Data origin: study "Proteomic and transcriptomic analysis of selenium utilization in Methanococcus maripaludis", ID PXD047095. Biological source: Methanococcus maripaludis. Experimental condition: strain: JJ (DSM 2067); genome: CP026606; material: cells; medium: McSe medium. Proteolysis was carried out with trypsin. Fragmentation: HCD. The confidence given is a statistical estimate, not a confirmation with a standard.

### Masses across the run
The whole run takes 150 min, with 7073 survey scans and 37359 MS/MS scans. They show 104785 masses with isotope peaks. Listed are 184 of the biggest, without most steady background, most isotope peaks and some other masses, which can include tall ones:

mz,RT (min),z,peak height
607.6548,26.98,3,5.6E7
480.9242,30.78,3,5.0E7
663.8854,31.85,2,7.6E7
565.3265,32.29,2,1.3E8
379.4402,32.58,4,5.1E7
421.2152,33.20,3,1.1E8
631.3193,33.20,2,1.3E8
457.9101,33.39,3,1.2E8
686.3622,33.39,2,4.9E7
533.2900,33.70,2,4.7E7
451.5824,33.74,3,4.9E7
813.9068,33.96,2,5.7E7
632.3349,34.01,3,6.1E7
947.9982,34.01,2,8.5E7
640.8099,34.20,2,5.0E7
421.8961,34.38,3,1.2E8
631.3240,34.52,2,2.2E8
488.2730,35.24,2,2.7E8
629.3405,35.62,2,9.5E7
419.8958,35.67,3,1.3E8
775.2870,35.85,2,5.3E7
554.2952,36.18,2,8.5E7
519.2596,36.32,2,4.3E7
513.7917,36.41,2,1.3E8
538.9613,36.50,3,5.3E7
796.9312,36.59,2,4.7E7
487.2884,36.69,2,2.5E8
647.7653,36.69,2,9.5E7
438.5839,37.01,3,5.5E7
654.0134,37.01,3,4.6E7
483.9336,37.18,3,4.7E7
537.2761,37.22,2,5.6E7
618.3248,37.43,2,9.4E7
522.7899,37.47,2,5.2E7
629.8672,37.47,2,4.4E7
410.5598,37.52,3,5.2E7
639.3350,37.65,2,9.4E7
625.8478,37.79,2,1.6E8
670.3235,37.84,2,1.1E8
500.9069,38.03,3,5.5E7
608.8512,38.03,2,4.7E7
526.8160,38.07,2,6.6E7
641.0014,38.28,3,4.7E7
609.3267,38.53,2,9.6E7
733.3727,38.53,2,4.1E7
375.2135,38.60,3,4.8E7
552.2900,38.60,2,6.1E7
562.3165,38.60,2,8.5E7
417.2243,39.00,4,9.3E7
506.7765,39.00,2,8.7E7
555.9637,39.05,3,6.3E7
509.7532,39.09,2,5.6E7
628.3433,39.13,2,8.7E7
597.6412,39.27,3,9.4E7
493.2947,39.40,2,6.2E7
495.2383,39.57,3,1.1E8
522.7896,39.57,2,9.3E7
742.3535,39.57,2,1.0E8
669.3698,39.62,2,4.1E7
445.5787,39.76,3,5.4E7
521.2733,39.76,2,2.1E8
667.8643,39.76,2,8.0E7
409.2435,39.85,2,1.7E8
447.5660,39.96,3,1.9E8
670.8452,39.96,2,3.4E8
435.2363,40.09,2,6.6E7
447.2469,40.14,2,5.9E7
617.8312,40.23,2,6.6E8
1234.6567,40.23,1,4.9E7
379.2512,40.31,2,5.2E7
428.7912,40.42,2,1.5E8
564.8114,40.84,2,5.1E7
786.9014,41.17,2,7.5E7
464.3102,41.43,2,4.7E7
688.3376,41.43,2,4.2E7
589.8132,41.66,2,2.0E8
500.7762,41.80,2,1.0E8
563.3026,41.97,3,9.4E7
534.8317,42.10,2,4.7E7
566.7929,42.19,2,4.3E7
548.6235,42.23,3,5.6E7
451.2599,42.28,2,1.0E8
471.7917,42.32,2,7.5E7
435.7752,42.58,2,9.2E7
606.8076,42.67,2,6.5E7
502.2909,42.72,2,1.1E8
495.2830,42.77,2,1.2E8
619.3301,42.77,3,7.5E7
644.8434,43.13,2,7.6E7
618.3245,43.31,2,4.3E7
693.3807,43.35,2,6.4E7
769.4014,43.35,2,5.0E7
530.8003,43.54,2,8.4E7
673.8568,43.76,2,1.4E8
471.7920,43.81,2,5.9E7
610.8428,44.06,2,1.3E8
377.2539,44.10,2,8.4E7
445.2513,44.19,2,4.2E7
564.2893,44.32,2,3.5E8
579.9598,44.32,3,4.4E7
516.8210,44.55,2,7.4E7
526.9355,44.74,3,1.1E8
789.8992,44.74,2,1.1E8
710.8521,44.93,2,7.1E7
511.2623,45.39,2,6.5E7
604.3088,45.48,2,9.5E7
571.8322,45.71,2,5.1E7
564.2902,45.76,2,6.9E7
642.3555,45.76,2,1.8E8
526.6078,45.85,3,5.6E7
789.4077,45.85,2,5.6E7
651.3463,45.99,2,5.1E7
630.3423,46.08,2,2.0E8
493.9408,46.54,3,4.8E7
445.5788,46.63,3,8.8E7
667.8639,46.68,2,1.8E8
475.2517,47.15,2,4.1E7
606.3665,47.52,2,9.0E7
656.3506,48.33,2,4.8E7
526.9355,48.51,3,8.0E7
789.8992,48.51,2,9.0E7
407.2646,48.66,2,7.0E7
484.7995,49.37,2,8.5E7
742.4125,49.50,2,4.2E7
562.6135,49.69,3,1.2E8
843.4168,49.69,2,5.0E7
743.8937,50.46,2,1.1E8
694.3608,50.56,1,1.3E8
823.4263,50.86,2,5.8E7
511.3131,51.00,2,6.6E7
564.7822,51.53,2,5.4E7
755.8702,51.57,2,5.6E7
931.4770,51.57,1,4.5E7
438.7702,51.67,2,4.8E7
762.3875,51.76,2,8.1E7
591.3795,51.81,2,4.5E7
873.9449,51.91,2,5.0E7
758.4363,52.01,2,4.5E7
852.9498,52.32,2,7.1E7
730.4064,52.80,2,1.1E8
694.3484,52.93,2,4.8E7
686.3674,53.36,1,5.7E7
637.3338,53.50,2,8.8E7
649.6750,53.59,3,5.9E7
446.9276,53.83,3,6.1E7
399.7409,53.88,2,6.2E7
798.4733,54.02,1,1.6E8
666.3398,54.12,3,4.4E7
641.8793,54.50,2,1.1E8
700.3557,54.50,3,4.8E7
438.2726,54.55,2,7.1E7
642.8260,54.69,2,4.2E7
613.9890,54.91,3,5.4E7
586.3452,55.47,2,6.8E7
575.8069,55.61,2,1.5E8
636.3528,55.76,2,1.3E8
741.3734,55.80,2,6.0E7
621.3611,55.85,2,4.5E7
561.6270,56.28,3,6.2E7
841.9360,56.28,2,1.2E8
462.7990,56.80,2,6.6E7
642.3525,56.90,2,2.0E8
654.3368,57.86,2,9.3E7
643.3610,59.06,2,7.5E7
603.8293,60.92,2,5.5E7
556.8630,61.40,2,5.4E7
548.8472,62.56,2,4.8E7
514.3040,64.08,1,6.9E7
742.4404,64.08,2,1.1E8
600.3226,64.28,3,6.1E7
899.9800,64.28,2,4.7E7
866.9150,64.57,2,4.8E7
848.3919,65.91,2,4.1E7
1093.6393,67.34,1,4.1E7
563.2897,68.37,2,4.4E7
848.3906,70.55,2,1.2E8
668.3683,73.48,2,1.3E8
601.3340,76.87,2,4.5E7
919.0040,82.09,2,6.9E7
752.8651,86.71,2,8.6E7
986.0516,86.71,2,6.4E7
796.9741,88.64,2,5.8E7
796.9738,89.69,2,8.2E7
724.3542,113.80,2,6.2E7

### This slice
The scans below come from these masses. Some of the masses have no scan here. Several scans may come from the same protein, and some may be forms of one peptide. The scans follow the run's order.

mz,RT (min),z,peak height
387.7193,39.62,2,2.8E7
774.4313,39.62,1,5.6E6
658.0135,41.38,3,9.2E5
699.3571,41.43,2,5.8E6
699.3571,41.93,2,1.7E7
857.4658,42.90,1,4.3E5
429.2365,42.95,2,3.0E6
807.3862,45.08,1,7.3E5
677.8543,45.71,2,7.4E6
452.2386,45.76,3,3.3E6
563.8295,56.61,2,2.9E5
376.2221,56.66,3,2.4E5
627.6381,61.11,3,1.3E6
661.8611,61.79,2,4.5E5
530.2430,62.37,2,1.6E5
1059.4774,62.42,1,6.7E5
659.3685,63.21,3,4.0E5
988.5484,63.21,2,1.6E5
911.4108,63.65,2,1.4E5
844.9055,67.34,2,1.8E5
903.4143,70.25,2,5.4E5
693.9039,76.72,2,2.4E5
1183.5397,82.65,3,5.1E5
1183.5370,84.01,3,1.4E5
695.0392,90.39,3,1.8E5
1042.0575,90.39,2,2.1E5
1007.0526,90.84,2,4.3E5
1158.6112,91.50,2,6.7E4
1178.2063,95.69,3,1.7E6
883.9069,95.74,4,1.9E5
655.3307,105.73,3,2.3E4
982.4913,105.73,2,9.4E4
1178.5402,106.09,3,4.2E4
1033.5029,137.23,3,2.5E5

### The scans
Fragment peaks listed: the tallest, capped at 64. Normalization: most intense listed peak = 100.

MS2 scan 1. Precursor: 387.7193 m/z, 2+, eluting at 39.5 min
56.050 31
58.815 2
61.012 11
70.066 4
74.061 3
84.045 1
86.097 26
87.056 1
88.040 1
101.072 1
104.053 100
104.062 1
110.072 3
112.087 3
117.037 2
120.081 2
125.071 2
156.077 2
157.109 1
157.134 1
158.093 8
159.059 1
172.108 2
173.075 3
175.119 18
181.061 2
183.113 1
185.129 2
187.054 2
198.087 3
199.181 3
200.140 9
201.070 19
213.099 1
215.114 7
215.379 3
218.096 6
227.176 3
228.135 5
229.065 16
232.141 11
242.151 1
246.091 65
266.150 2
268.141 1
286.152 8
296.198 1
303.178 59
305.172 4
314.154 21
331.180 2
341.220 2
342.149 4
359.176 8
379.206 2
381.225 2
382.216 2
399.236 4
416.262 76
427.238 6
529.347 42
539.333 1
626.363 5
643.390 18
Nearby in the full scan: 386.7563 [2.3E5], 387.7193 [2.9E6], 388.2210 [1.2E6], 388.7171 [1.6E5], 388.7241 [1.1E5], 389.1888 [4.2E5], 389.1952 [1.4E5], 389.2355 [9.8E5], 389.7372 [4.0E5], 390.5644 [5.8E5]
Best candidate: MNILAGR, probability 0.99
From: Thermosome subunit (groL, A0A2L1CBG1)
Fragment assignments: L/I immonium 86.097; N immonium 87.056; M immonium 104.053; R-17 immonium 112.087; y1-18 157.109; int. LA-28 157.134; y1-17 158.093; y1 175.119; int. LA 185.129; int. IL-28 199.181; int. NI-28 200.140; y2-17 215.114; a2 218.096; int. IL 227.176; int. NI 228.135; b2-17 229.065; y2 232.141; int. LAG 242.151; b2 246.091; y3-17 286.152; y3 303.178; a3 331.180; int. NIL 341.220; b3-17 342.149; b3 359.176; p-17^2 379.206; y4-17 399.236; y4 416.262; y5 529.347; y6-17 626.363; y6 643.390

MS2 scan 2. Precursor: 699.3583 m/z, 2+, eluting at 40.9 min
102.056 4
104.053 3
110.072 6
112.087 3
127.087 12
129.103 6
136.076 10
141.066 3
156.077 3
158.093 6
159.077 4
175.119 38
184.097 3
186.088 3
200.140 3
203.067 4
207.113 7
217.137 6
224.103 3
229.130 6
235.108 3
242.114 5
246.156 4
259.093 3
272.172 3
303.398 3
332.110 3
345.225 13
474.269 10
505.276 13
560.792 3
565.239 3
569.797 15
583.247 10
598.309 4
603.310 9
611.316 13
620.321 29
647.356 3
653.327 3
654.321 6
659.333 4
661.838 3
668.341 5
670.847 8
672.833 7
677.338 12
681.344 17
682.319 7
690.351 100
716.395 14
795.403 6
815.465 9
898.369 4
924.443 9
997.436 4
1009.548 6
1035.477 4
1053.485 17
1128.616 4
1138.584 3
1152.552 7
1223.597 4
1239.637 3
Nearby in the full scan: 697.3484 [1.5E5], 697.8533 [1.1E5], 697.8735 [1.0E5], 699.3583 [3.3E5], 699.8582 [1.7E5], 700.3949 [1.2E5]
Best candidate: GTTEH(cam)VIEEVAR, probability 0.75
From: Thermosome subunit (groL, A0A2L1CBG1), if the peptide is right
Fragment assignments: E immonium 102.056; H immonium 110.072; R-17 immonium 112.087; b2-18 141.066; y1-17 158.093; b2 159.077; y1 175.119; y2-17 229.130; b3-18 242.114; y2 246.156; int. EE 259.093; y3 345.225; y4 474.269; y8^2 505.276; y9-18^2 560.792; b5-18 565.239; y9^2 569.797; b5 583.247; y5 603.310; y10-18^2 611.316; y10^2 620.321; a6 654.321; y11-18^2 661.838; y11^2 670.847; b6 682.319; p-18^2 690.351; y6 716.395; b7 795.403; y7 815.465; b8 924.443; y8 1009.548; b9-18 1035.477; b9 1053.485; y9 1138.584; b10 1152.552; b11 1223.597; y10 1239.637

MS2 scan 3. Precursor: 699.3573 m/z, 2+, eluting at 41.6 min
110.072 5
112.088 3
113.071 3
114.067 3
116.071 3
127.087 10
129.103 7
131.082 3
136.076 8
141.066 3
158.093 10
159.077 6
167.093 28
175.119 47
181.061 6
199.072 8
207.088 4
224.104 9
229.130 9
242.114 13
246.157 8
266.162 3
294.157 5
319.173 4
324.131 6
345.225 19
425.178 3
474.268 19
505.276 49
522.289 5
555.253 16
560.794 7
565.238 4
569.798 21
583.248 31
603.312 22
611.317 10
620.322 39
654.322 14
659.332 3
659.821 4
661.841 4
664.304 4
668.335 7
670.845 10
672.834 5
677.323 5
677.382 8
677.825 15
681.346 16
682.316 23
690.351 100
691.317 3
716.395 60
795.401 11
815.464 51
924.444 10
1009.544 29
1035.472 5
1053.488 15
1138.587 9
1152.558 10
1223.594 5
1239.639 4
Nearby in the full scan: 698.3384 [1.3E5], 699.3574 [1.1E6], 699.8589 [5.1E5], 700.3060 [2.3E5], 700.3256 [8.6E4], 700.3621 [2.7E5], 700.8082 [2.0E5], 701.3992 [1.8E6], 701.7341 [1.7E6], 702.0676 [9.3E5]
Best candidate: GTTEH(cam)VIEEVAR, probability 0.75
From: Thermosome subunit (groL, A0A2L1CBG1), if the peptide is right
Fragment assignments: H immonium 110.072; R-17 immonium 112.088; a2 131.082; b2-18 141.066; y1-17 158.093; b2 159.077; y1 175.119; y2-17 229.130; b3-18 242.114; y2 246.157; int. H(cam)V-28 266.162; int. H(cam)V 294.157; int. EH(cam) 324.131; y3 345.225; int. TEH(cam) 425.178; y4 474.268; y8^2 505.276; a5 555.253; y9-18^2 560.794; b5-18 565.238; y9^2 569.798; b5 583.248; y5 603.312; y10-18^2 611.317; y10^2 620.322; a6 654.322; y11-18^2 661.841; b6-18 664.304; y11^2 670.845; b6 682.316; p-18^2 690.351; y6 716.395; b7 795.401; y7 815.464; b8 924.444; y8 1009.544; b9-18 1035.472; b9 1053.488; y9 1138.587; b10 1152.558; b11 1223.594; y10 1239.639

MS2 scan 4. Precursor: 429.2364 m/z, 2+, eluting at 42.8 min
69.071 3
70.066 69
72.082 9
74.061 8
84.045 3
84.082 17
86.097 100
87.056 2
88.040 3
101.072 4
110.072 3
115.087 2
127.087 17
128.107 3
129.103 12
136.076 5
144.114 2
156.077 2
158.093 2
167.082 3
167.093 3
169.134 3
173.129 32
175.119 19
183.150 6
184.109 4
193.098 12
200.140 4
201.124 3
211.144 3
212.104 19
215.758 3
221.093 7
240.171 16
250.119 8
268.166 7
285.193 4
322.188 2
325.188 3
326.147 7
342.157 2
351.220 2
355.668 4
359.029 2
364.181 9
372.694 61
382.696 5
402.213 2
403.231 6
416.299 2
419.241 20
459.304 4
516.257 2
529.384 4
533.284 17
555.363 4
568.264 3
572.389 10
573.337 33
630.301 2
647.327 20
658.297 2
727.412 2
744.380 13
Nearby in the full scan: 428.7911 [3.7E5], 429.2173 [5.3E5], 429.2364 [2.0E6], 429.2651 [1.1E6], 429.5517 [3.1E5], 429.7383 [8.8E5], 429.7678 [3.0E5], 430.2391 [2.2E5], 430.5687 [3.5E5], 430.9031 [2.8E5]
Best candidate: IPNNPFR, probability 0.99
From: tRNA carboxymethyluridine synthase (HNP93_000150, A0A7J9P7Q3)
Fragment assignments: P immonium 70.066; L/I immonium 86.097; N immonium 87.056; y1-17 158.093; y1 175.119; a2 183.150; int. PN-28 184.109; b2 211.144; int. PN 212.104; y2 322.188; b3 325.188; int. PNN 326.147; y6-17^2 364.181; y6^2 372.694; y3-17 402.213; y3 419.241; y4-17 516.257; y4 533.284; y5-17 630.301; y5 647.327; y6 744.380

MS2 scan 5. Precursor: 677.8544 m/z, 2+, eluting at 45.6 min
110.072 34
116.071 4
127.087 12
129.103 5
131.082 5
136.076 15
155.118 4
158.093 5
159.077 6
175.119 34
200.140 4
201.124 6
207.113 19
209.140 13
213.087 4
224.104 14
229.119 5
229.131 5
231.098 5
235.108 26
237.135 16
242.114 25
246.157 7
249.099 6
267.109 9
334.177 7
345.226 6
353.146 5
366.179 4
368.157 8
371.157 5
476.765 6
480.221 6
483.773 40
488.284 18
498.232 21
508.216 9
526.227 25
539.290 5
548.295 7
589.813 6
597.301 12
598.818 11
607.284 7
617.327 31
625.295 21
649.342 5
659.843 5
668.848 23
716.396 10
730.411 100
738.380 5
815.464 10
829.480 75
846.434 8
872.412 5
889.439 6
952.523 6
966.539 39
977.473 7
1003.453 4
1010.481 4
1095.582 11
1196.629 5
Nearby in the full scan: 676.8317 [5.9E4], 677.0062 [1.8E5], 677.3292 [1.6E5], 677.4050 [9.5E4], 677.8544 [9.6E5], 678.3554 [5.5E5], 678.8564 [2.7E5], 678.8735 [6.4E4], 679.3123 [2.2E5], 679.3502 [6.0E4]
Best candidate: GTTEHVIEE(me)VAR, probability 0.85
From: Thermosome subunit (groL, A0A2L1CBG1)
Fragment assignments: H immonium 110.072; a2 131.082; y1-17 158.093; b2 159.077; y1 175.119; int. HV-28 209.140; int. TE-18 213.087; y2-17 229.131; int. TE 231.098; int. HV 237.135; b3-18 242.114; y2 246.157; int. EH-18 249.099; int. EH 267.109; y3 345.226; int. EHV 366.179; int. TEH 368.157; b4-18 371.157; y8^2 483.773; y4 488.284; a5 498.232; b5-18 508.216; b5 526.227; y9-18^2 539.290; y9^2 548.295; y10-18^2 589.813; a6 597.301; y10^2 598.818; b6-18 607.284; y5 617.327; b6 625.295; y11^2 649.342; p-18^2 668.848; y6 730.411; b7 738.380; y7 829.480; y8 966.539; b9 1010.481; y9 1095.582; y10 1196.629

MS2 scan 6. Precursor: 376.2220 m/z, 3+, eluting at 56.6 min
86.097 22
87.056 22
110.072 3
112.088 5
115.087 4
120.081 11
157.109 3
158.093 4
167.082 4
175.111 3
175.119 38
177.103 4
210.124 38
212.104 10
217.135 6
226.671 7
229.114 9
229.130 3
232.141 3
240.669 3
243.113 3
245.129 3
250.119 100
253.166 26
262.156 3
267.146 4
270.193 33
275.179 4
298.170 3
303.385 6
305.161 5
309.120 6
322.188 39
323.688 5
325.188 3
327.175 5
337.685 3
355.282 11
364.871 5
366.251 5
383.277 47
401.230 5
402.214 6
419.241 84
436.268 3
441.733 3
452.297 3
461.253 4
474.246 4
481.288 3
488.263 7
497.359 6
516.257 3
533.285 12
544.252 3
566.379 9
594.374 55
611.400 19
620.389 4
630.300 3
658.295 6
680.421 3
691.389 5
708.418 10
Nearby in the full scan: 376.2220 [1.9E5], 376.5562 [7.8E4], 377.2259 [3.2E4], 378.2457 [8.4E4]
Relative to scan 4, the neutral mass is about 269.19 Da heavier. Recurring here: scan 4's y1, y2, y3 and y4. Shifted by that mass: that scan's b3 to 594.374 (b5 here).
Best candidate: LRIPNNPFR, probability 0.99
From: tRNA carboxymethyluridine synthase (HNP93_000150, A0A7J9P7Q3)
Fragment assignments: L/I immonium 86.097; N immonium 87.056; R-17 immonium 112.088; F immonium 120.081; y1-18 157.109; y1-17 158.093; y1 175.119; y3^2 210.124; int. PN 212.104; int. PF-28 217.135; b4^2 240.669; int. PF 245.129; b2-17 253.166; y4^2 267.146; b2 270.193; y2-17 305.161; y2 322.188; int. IPN 325.188; a3 355.282; b3-17 366.251; b3 383.277; y3-18 401.230; y3-17 402.214; y3 419.241; int. RIPN 481.288; y4-17 516.257; y4 533.285; a5 566.379; b5 594.374; y5-17 630.300; a6 680.421; b6-17 691.389; b6 708.418

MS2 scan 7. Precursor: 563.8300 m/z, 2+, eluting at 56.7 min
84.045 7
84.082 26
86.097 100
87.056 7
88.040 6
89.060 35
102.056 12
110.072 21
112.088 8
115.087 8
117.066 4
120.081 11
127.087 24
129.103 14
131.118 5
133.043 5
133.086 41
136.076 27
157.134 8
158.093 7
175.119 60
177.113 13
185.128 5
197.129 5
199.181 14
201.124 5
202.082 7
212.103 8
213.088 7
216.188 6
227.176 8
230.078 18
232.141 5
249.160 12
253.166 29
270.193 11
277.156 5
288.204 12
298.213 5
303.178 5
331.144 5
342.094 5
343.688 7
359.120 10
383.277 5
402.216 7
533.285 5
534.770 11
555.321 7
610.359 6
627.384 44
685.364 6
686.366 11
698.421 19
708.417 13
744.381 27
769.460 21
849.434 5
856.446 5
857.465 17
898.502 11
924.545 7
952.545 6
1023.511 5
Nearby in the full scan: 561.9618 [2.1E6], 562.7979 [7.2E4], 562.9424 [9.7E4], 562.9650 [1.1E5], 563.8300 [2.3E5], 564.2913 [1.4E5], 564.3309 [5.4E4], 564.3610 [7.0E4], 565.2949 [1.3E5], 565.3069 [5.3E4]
Same neutral mass as scan 6, at another charge and at about the same time. Recurring here: that scan's b2, b3, b6, y1 and y4.
Best candidate: LRIPNNPFR, probability 0.99
From: tRNA carboxymethyluridine synthase (HNP93_000150, A0A7J9P7Q3)
Fragment assignments: L/I immonium 86.097; N immonium 87.056; R-17 immonium 112.088; F immonium 120.081; y1-17 158.093; y1 175.119; b2-17 253.166; b2 270.193; b3 383.277; y3-17 402.216; y4 533.285; p-17^2 555.321; b6 708.417; y6 744.381; y7 857.465; a8 924.545; b8 952.545

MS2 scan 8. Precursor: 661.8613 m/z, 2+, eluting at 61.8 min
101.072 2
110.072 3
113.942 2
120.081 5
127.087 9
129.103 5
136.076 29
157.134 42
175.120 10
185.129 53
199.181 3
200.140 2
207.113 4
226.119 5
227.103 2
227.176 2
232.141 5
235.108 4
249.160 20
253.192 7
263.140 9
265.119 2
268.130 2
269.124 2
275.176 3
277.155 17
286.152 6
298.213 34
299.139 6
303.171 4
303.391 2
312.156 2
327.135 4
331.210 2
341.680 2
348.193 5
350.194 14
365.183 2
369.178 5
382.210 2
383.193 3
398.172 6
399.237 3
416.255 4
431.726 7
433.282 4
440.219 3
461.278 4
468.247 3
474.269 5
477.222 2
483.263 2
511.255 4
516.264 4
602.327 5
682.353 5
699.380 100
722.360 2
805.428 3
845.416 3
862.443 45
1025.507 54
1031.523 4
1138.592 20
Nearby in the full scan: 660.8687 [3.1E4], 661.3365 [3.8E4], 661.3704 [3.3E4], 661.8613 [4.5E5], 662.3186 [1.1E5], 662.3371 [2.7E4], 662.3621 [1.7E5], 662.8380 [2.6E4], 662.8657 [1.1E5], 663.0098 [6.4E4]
Best candidate: AIIYYPQE(me)VGR, probability 0.90
From: Peroxiredoxin (MMP1174, Q6LY19)
Fragment assignments: Q immonium 101.072; Y immonium 136.076; a2 157.134; y1 175.120; b2 185.129; int. II-28 199.181; int. PQ 226.119; int. II 227.176; y2 232.141; int. IY-28 249.160; int. IY 277.155; b3 298.213; int. YY-28 299.139; int. YY 327.135; y3 331.210; y6-17^2 341.680; y6^2 350.194; int. PQE(me) 369.178; y7^2 431.726; a4 433.282; int. IYY 440.219; b4 461.278; int. PQE(me)V 468.247; y4 474.269; y5 602.327; y6-17 682.353; y6 699.380; y7-17 845.416; y7 862.443; y8 1025.507; y9 1138.592

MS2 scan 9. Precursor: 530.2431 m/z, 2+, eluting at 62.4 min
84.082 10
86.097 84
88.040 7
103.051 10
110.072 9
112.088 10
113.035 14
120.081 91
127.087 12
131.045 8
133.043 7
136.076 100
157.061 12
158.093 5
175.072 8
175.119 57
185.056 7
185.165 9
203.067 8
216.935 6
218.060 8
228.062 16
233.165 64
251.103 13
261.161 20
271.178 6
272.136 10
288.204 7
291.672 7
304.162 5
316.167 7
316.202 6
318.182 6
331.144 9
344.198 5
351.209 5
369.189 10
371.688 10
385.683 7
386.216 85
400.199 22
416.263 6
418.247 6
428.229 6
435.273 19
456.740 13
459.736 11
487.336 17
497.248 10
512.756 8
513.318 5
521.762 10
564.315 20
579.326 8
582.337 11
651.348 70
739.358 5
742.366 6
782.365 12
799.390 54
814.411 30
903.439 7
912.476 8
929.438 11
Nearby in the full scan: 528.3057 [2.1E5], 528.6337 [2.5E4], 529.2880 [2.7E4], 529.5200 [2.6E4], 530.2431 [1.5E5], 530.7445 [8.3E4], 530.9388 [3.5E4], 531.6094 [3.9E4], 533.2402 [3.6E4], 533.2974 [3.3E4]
Best candidate: (carb)-SDYSEFIR, probability 0.90
From: tRNA carboxymethyluridine synthase (HNP93_000150, A0A7J9P7Q3)
Fragment assignments: L/I immonium 86.097; D immonium 88.040; a1 103.051; R-17 immonium 112.088; F immonium 120.081; b1 131.045; Y immonium 136.076; y1-17 158.093; y1 175.119; b2-18 228.062; int. FI-28 233.165; int. YS 251.103; int. FI 261.161; y2-17 271.178; y2 288.204; y3-17 418.247; y3 435.273; y4 564.315; y5 651.348; y6 814.411; y7 929.438

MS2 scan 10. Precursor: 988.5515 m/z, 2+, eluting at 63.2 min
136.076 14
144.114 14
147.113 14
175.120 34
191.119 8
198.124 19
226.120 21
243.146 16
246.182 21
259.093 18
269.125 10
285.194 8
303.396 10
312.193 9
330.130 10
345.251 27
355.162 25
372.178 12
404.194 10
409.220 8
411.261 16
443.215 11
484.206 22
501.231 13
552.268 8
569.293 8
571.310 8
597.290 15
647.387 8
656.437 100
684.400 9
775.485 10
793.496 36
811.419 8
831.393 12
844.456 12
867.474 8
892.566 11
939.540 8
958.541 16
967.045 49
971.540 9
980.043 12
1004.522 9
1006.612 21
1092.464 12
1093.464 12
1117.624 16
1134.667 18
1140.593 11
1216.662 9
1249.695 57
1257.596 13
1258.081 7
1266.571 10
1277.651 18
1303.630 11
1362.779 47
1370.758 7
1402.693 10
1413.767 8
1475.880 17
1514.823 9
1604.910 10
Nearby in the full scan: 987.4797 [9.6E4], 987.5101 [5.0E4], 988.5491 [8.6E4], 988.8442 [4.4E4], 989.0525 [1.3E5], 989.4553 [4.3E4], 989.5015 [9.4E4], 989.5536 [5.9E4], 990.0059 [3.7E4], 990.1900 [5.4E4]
Best candidate: K(carb)AEELLDQNVHPTIVVK, probability 0.90
From: Thermosome subunit (groL, A0A2L1CBG1)
Fragment assignments: a1 144.114; y1 147.113; b2-17 226.120; b2 243.146; y2 246.182; int. EE 259.093; int. PTI 312.193; int. AEE 330.130; y3 345.251; b3-17 355.162; int. EEL 372.178; int. PTIV 411.261; int. AEEL 443.215; b4-17 484.206; b4 501.231; b5-17 597.290; y6 656.437; y7-18 775.485; y7 793.496; y15^2 867.474; y8 892.566; p-17^2 980.043; y9 1006.612; y10 1134.667; y11 1249.695; b11-17 1303.630; y12 1362.779; y14 1604.910

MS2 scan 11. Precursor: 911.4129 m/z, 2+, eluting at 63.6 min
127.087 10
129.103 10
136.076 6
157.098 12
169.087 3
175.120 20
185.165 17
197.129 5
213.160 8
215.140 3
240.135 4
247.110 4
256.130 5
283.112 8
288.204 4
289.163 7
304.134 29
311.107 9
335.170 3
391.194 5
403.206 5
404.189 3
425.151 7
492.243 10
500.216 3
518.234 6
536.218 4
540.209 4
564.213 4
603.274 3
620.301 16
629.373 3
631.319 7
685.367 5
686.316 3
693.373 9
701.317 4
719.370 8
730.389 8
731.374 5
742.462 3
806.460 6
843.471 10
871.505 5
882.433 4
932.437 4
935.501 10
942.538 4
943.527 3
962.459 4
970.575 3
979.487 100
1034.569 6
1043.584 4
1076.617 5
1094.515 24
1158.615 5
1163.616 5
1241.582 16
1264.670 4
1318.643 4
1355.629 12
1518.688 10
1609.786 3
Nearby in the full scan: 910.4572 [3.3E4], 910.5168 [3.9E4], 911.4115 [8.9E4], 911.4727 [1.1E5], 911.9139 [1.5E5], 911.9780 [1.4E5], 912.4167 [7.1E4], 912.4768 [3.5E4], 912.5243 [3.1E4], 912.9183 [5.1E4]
Best candidate: GVM(ox)YNFDPYVQTSER, probability 0.99
From: tRNA carboxymethyluridine synthase (HNP93_000150, A0A7J9P7Q3)
Fragment assignments: a2 129.103; Y immonium 136.076; b2 157.098; y1 175.120; b3-64 240.135; int. VM(ox) 247.110; int. M(ox)Y-28 283.112; b3 304.134; int. M(ox)Y 311.107; y3 391.194; int. M(ox)YN 425.151; y4 492.243; int. YNFD 540.209; b5-17 564.213; y5-17 603.274; y5 620.301; y6 719.370; y7 882.433; y8-17 962.459; y8 979.487; y9 1094.515; y10 1241.582; y11 1355.629; y12 1518.688

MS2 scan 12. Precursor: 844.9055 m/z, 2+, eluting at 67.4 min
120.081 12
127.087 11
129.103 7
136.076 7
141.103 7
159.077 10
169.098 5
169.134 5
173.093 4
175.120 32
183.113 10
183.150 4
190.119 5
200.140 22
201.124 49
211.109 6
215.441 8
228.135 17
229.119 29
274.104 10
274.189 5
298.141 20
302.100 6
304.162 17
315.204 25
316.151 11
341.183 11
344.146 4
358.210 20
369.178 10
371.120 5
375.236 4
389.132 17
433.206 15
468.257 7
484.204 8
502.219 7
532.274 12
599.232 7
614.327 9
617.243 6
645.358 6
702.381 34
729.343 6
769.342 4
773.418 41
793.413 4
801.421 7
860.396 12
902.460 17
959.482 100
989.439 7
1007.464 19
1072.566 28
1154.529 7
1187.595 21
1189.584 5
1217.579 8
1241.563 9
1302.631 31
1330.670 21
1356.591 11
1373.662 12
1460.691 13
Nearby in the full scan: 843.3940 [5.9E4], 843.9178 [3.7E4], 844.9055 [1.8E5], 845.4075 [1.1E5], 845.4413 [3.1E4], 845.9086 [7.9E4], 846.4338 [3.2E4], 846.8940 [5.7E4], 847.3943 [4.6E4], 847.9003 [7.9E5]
Best candidate: DLSADDLGEAGLVEER, probability 0.99
From: Thermosome subunit (groL, A0A2L1CBG1)
Fragment assignments: int. SA 159.077; y1 175.120; a2 201.124; b2-18 211.109; b2 229.119; int. SAD 274.104; b3-18 298.141; int. ADD 302.100; y2 304.162; b3 316.151; int. DDL 344.146; b4-18 369.178; int. SADD 389.132; y3 433.206; b5-18 484.204; b5 502.219; y4 532.274; b6-18 599.232; b6 617.243; y5 645.358; y6 702.381; b8-18 769.342; y7 773.418; y8 902.460; y9 959.482; y10 1072.566; y11 1187.595; y12 1302.631; y13 1373.662; y14 1460.691

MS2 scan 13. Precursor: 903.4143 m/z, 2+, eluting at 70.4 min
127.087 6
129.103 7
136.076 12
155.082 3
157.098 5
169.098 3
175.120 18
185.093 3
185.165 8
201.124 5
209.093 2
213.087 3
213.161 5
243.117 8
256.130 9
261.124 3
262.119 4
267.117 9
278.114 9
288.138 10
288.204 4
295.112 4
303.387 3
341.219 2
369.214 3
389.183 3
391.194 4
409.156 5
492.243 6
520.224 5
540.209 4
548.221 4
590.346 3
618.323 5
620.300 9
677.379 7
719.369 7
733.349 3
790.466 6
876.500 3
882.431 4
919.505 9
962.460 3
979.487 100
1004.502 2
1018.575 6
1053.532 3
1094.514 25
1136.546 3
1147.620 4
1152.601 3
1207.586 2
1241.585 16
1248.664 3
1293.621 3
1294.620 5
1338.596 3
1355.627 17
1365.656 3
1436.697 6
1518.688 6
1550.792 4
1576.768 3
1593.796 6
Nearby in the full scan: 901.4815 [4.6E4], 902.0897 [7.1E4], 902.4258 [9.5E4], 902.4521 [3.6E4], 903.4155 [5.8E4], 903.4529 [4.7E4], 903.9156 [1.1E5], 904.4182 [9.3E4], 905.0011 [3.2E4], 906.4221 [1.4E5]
Compared with scan 11, this peptide measures about 16.00 Da lighter. Shared peaks include scan 11's y5, y6, y7, y8, y9, y10, y11 and y12. Shifted by that mass: scan 11's b3 to 288.138.
Best candidate: GVMYNFDPYVQTSER, probability 0.99
From: tRNA carboxymethyluridine synthase (HNP93_000150, A0A7J9P7Q3)
Fragment assignments: a2 129.103; Y immonium 136.076; b2 157.098; y1 175.120; int. DP-28 185.093; int. DP 213.087; int. PY 261.124; int. NF 262.119; int. MY-28 267.117; int. YN 278.114; b3 288.138; int. MY 295.112; y3 391.194; int. MYN 409.156; y4 492.243; int. YNFD 540.209; b5-17 548.221; y5 620.300; y6 719.369; y7 882.431; y8-17 962.460; y8 979.487; y9 1094.514; y10 1241.585; y11-17 1338.596; y11 1355.627; y12 1518.688

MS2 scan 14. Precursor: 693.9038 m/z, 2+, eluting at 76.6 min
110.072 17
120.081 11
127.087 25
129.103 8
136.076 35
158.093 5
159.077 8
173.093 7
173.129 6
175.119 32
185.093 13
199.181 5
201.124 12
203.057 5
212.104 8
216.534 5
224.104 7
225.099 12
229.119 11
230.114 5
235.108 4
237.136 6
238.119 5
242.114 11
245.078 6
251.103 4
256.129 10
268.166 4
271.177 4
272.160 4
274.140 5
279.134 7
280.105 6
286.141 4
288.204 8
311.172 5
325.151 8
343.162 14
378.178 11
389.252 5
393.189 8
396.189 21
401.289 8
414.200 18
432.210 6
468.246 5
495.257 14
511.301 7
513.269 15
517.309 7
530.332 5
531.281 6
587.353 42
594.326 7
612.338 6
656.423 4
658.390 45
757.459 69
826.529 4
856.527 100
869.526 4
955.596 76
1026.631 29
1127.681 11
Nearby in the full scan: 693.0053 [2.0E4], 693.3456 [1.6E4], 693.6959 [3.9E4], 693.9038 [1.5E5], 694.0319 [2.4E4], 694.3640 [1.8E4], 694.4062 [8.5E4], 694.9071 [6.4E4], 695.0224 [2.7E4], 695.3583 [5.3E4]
Best candidate: GTTTAVVVAGELLR, probability 0.99
From: Thermosome subunit (groL, A0A2L1CBG1)
Fragment assignments: y1-17 158.093; b2 159.077; int. TA 173.093; y1 175.119; b3-18 242.114; int. TTA-18 256.129; y2-17 271.177; int. TAV 272.160; int. TTA 274.140; y2 288.204; b4-18 343.162; y3 401.289; b5-18 414.200; b5 432.210; b6-18 513.269; y4 530.332; b6 531.281; y5 587.353; b7-18 612.338; y6 658.390; y7 757.459; y8 856.527; y9 955.596; y10 1026.631; y11 1127.681

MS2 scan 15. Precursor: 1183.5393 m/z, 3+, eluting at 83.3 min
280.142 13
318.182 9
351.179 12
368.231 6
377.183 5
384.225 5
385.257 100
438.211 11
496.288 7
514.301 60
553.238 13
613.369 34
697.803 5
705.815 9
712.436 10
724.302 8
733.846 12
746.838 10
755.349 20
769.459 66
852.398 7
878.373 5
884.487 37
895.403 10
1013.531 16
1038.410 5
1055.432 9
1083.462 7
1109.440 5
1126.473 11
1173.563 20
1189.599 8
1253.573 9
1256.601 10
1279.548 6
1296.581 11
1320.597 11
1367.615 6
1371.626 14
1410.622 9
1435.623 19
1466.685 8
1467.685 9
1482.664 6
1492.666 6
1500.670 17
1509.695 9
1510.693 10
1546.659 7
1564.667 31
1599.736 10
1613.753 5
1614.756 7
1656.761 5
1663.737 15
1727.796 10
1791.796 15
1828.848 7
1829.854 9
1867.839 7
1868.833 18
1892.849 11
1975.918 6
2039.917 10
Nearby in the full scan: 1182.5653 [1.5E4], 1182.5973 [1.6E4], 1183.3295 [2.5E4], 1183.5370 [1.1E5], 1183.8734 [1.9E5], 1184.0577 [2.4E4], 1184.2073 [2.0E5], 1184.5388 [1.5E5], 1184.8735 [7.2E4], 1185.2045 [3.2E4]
Best candidate: AAHASN(deam)GNKC(cam)AGLNVFTGEVEDM(ox)C(cam)DNGVVEPLR, probability 0.95
From: a variant or close relative of Thermosome subunit (groL, A0A2L1CBG1)
Fragment assignments: b3 280.142; b4 351.179; y3-17 368.231; int. GLNV 384.225; y3 385.257; b5 438.211; y4-18 496.288; y4 514.301; b6 553.238; y5 613.369; y6 712.436; b8 724.302; b15^2 733.846; y7 769.459; b9 852.398; b11 1083.462; b13 1253.573; b14 1367.615; b15 1466.685; b15 M+1 1467.685; b16 1613.753; b16 M+1 1614.756

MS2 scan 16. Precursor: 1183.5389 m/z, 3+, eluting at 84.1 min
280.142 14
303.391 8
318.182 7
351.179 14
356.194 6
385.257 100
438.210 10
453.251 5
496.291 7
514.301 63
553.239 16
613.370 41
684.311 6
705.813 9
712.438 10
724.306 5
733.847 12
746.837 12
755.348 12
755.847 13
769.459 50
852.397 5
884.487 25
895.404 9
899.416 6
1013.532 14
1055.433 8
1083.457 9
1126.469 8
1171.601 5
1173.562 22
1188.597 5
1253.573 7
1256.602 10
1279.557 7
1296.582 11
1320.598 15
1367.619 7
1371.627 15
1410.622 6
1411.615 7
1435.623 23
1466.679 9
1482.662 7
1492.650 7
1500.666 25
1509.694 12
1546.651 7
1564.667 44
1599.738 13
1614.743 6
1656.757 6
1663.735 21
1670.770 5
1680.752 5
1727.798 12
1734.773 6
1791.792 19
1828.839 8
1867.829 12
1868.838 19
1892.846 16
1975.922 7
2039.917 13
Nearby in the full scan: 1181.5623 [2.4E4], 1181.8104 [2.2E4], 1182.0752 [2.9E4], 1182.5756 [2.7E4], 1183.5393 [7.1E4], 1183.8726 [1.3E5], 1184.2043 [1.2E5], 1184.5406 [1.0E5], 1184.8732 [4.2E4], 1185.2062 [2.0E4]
The same precursor as scan 15. The peaks in common include that scan's b14, b15, b15^2, y3, y4, y5, y6 and y7.
Best candidate: AAHASN(deam)GNKC(cam)AGLNVFTGEVEDM(ox)C(cam)DNGVVEPLR, probability 0.85
From: a variant or close relative of Thermosome subunit (groL, A0A2L1CBG1)
Fragment assignments: b3 280.142; b4 351.179; int. AGLN 356.194; y3 385.257; b5 438.210; y4-18 496.291; y4 514.301; b6 553.239; y5 613.370; b14^2 684.311; y6 712.438; b8 724.306; b15^2 733.847; y7 769.459; b9 852.397; b11 1083.457; b13 1253.573; b14 1367.619; b15 1466.679

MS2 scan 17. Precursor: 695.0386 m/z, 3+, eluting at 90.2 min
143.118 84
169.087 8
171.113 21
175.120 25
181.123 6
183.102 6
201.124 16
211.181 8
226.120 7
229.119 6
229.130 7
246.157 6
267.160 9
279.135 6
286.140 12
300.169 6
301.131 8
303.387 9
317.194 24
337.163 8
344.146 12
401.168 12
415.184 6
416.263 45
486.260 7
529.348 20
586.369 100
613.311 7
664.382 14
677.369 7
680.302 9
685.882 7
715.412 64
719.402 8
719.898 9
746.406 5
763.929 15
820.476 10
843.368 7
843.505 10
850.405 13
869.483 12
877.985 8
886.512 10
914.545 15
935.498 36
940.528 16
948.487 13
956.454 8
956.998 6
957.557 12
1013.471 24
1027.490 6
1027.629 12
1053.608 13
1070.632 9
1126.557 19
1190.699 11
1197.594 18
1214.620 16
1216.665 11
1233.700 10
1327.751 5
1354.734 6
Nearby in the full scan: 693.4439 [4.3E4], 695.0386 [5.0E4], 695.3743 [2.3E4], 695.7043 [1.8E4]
Best candidate: GIDDLAQHYLAK(carb)EGIVAAR, probability 0.90
From: Thermosome subunit (groL, A0A2L1CBG1)
Fragment assignments: a2 143.118; b2 171.113; y1 175.120; int. ID-28 201.124; int. ID 229.119; y2-17 229.130; y2 246.157; b3 286.140; y3-17 300.169; int. HY 301.131; y3 317.194; int. AQH 337.163; int. IDD 344.146; b4 401.168; int. DDLA 415.184; y4 416.263; y5 529.348; y6 586.369; y12-17^2 677.369; y12^2 685.882; y7 715.412; b8 850.405; y8-17 869.483; y8 886.512; y9-17 940.528; y17-17^2 948.487; y17^2 956.998; y9 957.557; b9 1013.471; y10-17 1053.608; y10 1070.632; b10 1126.557; b11 1197.594; y11-17 1216.665; y11 1233.700

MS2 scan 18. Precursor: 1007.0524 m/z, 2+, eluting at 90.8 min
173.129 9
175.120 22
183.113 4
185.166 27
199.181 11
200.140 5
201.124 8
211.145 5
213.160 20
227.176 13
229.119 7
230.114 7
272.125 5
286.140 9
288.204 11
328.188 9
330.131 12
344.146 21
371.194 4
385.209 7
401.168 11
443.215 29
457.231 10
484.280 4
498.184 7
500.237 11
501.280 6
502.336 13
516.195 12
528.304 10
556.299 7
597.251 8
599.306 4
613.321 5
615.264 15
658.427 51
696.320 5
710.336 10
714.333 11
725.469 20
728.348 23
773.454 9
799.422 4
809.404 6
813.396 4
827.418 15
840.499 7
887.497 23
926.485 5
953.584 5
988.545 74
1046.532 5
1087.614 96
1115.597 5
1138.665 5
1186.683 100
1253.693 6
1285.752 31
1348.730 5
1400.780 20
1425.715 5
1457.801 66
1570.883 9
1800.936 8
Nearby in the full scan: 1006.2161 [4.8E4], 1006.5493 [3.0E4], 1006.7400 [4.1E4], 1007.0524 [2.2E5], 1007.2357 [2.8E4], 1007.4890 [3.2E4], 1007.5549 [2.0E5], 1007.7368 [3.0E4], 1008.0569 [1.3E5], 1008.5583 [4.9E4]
Best candidate: LVDDLGDVVVTNDGVTILR, probability 0.99
From: Thermosome subunit (groL, A0A2L1CBG1)
Fragment assignments: int. VT-28 173.129; y1 175.120; int. VT-18 183.113; a2 185.166; int. IL-28 199.181; int. VT 201.124; b2 213.160; int. IL 227.176; int. DL 229.119; int. GDV 272.125; int. DLG 286.140; y2 288.204; b3 328.188; int. VDD 330.131; int. DDL 344.146; int. GDVV 371.194; int. LGDV 385.209; int. DDLG 401.168; b4 443.215; y4 502.336; a5 528.304; b5 556.299; b6 613.321; y6 658.427; b7-18 710.336; b7 728.348; y7 773.454; a8 799.422; b8-18 809.404; b8 827.418; y8 887.497; b9 926.485; y9 988.545; y10 1087.614; y11 1186.683; y12 1285.752; y13 1400.780; y14 1457.801; y15 1570.883; y17 1800.936

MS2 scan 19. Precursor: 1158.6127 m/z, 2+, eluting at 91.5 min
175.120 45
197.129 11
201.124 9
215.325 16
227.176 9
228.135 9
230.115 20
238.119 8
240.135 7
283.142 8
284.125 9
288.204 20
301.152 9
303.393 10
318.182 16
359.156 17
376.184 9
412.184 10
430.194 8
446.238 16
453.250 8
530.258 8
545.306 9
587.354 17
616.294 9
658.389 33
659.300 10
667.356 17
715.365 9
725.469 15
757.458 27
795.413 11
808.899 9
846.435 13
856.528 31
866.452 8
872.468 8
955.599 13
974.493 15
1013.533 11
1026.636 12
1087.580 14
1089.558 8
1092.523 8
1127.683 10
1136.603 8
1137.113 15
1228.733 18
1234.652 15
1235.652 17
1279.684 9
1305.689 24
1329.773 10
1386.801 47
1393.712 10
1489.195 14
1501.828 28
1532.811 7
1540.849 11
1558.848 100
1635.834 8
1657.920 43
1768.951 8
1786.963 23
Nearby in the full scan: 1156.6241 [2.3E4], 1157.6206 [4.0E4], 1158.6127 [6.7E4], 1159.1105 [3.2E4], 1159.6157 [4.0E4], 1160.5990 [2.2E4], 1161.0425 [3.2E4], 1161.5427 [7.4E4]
Best candidate: unknown

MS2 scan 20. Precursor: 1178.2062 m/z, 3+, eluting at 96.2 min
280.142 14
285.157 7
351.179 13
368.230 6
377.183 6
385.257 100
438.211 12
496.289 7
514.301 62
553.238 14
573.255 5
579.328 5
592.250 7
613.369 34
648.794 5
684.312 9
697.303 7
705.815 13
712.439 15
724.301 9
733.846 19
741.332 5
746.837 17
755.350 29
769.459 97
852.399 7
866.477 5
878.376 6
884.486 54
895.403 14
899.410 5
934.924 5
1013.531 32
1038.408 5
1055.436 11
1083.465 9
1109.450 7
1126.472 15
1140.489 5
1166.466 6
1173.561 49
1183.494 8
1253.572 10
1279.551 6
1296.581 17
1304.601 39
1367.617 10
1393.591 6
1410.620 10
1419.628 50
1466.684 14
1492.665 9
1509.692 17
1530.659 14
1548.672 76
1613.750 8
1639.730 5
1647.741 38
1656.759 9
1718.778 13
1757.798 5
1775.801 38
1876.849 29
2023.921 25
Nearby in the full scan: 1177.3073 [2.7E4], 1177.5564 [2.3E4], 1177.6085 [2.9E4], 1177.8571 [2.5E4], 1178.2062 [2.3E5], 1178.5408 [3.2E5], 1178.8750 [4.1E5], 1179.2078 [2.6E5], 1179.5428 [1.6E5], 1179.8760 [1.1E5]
Against scan 16, the neutral mass is about 16.00 Da lighter. Shared peaks include scan 16's b14^2, b15, b15^2, y3, y4, y5, y6 and y7.
Best candidate: AAHASN(deam)GNKC(cam)AGLNVFTGEVEDMC(cam)DNGVVEPLR, probability 0.95
From: a variant or close relative of Thermosome subunit (groL, A0A2L1CBG1)
Fragment assignments: b3 280.142; int. GLN 285.157; b4 351.179; y3-17 368.230; y3 385.257; b5 438.211; y4-18 496.289; y4 514.301; b6 553.238; b7-18 592.250; y5 613.369; b14^2 684.312; y6 712.439; b8 724.301; b15^2 733.846; y7 769.459; b9 852.399; y8-17 866.477; b11 1083.465; b12 1140.489; b13 1253.572; b14 1367.617; b15 1466.684; b16 1613.750

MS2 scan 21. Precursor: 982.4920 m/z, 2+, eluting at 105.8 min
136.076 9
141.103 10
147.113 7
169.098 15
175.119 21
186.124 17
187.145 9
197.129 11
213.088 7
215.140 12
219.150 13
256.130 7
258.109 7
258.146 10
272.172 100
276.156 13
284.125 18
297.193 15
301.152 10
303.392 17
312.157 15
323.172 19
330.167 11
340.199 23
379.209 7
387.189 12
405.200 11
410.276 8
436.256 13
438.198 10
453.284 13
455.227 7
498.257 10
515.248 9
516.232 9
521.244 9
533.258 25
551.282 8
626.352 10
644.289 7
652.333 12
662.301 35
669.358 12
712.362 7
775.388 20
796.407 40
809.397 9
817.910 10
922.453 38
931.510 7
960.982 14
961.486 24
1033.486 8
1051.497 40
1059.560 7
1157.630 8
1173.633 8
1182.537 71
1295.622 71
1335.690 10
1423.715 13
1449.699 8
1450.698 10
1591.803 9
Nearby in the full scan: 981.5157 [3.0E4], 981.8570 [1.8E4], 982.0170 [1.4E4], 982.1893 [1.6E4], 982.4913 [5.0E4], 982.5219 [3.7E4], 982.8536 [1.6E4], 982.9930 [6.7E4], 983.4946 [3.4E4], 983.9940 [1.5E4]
Best candidate: ITDPAK(carb)LMEFIEQEEK, probability 0.90
From: Thermosome subunit (groL, A0A2L1CBG1)
Fragment assignments: int. PA-28 141.103; y1 147.113; int. PA 169.098; a2 187.145; b2-18 197.129; int. DP 213.088; b2 215.140; int. EQ 258.109; y2-18 258.146; y2 276.156; int. DPA 284.125; b3-18 312.157; b3 330.167; int. PAK(carb) 340.199; y3-18 387.189; y3 405.200; int. PAK(carb)L 453.284; int. DPAK(carb) 455.227; b5 498.257; y4-18 515.248; y4-17 516.232; int. LMEF 521.244; y4 533.258; y5-18 644.289; b6-17 652.333; y5 662.301; b6 669.358; y6 775.388; y13-17^2 809.397; y13^2 817.910; y7 922.453; y8-18 1033.486; y8 1051.497; y9 1182.537; y10 1295.622; y11-17 1449.699; y11-17 M+1 1450.698

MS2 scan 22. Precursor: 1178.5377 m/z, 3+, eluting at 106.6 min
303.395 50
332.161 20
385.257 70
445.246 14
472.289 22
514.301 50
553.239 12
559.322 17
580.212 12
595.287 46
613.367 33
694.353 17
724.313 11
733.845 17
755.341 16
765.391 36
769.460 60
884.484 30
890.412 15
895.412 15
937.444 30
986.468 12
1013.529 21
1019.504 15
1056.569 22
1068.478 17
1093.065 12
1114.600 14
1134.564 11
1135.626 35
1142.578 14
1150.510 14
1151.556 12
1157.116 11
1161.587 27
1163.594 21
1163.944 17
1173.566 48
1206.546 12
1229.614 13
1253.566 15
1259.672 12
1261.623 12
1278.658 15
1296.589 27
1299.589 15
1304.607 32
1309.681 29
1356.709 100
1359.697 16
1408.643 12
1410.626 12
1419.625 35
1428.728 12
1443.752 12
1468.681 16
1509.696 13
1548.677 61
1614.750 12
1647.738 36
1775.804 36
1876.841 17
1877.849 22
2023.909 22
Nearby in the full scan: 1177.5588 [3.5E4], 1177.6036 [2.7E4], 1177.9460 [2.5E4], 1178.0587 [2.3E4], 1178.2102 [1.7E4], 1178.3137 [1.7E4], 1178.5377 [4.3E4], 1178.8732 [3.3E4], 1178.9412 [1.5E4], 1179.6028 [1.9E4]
Relative to scan 20, this peptide measures about 0.99 Da heavier. The peaks in common include scan 20's b6, b13, b15^2, y3, y4, y5 and y7.
Best candidate: AAHASN(deam)GNKC(cam)AGLNVFTGEVEDMC(cam)DN(deam)GVVEPLR, probability 0.85
From: a variant or close relative of Thermosome subunit (groL, A0A2L1CBG1)
Fragment assignments: y3 385.257; y4 514.301; b6 553.239; y5 613.367; b15^2 733.845; y7 769.460; y8 884.484; b13 1253.566; y28^2 1548.677

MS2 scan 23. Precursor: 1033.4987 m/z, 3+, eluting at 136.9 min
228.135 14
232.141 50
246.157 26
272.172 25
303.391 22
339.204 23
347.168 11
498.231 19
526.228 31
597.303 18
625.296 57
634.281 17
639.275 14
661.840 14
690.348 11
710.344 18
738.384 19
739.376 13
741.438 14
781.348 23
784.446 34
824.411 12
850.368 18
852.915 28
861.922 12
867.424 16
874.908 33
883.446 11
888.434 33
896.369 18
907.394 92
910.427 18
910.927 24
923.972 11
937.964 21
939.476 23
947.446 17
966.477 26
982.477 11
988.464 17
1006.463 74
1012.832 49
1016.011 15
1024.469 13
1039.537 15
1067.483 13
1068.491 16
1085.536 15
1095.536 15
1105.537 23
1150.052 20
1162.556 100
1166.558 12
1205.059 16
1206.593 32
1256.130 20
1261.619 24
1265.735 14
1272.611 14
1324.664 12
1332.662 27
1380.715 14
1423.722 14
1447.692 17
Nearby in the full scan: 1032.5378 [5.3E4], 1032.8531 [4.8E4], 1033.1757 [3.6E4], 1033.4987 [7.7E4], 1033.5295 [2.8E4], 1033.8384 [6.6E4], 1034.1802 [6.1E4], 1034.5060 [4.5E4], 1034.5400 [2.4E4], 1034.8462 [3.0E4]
Best candidate: unassigned

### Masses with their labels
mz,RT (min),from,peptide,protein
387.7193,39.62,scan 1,MNILAGR,groL
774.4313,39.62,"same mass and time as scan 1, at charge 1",MNILAGR,groL
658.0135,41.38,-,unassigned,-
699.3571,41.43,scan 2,GTTEH(cam)VIEEVAR (uncertain),"groL, if the peptide is right"
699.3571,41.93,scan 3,GTTEH(cam)VIEEVAR (uncertain),"groL, if the peptide is right"
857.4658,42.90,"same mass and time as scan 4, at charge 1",IPNNPFR,tRNA carboxymethyluridine synthase (A0A7J9P7Q3)
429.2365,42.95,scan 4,IPNNPFR,tRNA carboxymethyluridine synthase (A0A7J9P7Q3)
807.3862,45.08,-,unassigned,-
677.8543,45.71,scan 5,GTTEHVIEE(me)VAR,groL
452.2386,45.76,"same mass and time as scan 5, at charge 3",GTTEHVIEE(me)VAR,groL
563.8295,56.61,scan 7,LRIPNNPFR,tRNA carboxymethyluridine synthase (A0A7J9P7Q3)
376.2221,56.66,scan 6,LRIPNNPFR,tRNA carboxymethyluridine synthase (A0A7J9P7Q3)
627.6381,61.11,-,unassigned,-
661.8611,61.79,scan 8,AIIYYPQE(me)VGR,MMP1174
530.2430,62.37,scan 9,(carb)-SDYSEFIR,tRNA carboxymethyluridine synthase (A0A7J9P7Q3)
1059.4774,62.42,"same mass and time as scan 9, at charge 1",(carb)-SDYSEFIR,tRNA carboxymethyluridine synthase (A0A7J9P7Q3)
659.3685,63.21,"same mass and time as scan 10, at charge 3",K(carb)AEELLDQNVHPTIVVK,groL
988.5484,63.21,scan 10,K(carb)AEELLDQNVHPTIVVK,groL
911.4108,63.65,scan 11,GVM(ox)YNFDPYVQTSER,tRNA carboxymethyluridine synthase (A0A7J9P7Q3)
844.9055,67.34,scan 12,DLSADDLGEAGLVEER,groL
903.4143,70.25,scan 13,GVMYNFDPYVQTSER,tRNA carboxymethyluridine synthase (A0A7J9P7Q3)
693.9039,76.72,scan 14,GTTTAVVVAGELLR,groL
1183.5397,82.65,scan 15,AAHASN(deam)GNKC(cam)AGLNVFTGEVEDM(ox)C(cam)DNGVVEPLR,a variant or close relative of groL
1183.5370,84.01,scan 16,AAHASN(deam)GNKC(cam)AGLNVFTGEVEDM(ox)C(cam)DNGVVEPLR,a variant or close relative of groL
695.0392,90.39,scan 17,GIDDLAQHYLAK(carb)EGIVAAR,groL
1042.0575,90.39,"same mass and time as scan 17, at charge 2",GIDDLAQHYLAK(carb)EGIVAAR,groL
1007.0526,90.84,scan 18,LVDDLGDVVVTNDGVTILR,groL
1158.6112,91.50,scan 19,unassigned,-
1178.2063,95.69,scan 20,AAHASN(deam)GNKC(cam)AGLNVFTGEVEDMC(cam)DNGVVEPLR,a variant or close relative of groL
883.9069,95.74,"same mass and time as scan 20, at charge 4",AAHASN(deam)GNKC(cam)AGLNVFTGEVEDMC(cam)DNGVVEPLR,a variant or close relative of groL
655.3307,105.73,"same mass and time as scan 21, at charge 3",ITDPAK(carb)LMEFIEQEEK,groL
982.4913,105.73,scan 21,ITDPAK(carb)LMEFIEQEEK,groL
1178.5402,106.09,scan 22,AAHASN(deam)GNKC(cam)AGLNVFTGEVEDMC(cam)DN(deam)GVVEPLR,a variant or close relative of groL
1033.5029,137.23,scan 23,unassigned,-

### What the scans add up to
- Scans 1, 5, 10, 12, 14, 15, 16, 17, 18, 20, 21 and 22: 9 peptides of Thermosome subunit (groL, A0A2L1CBG1) or of its close relatives. Scans 2 and 3 may belong here too.
- Scans 4, 6, 7, 9, 11 and 13: 4 peptides of tRNA carboxymethyluridine synthase (HNP93_000150, A0A7J9P7Q3). These scans cover residues 2-9, 129-143 and 447-455 of its 541 residues.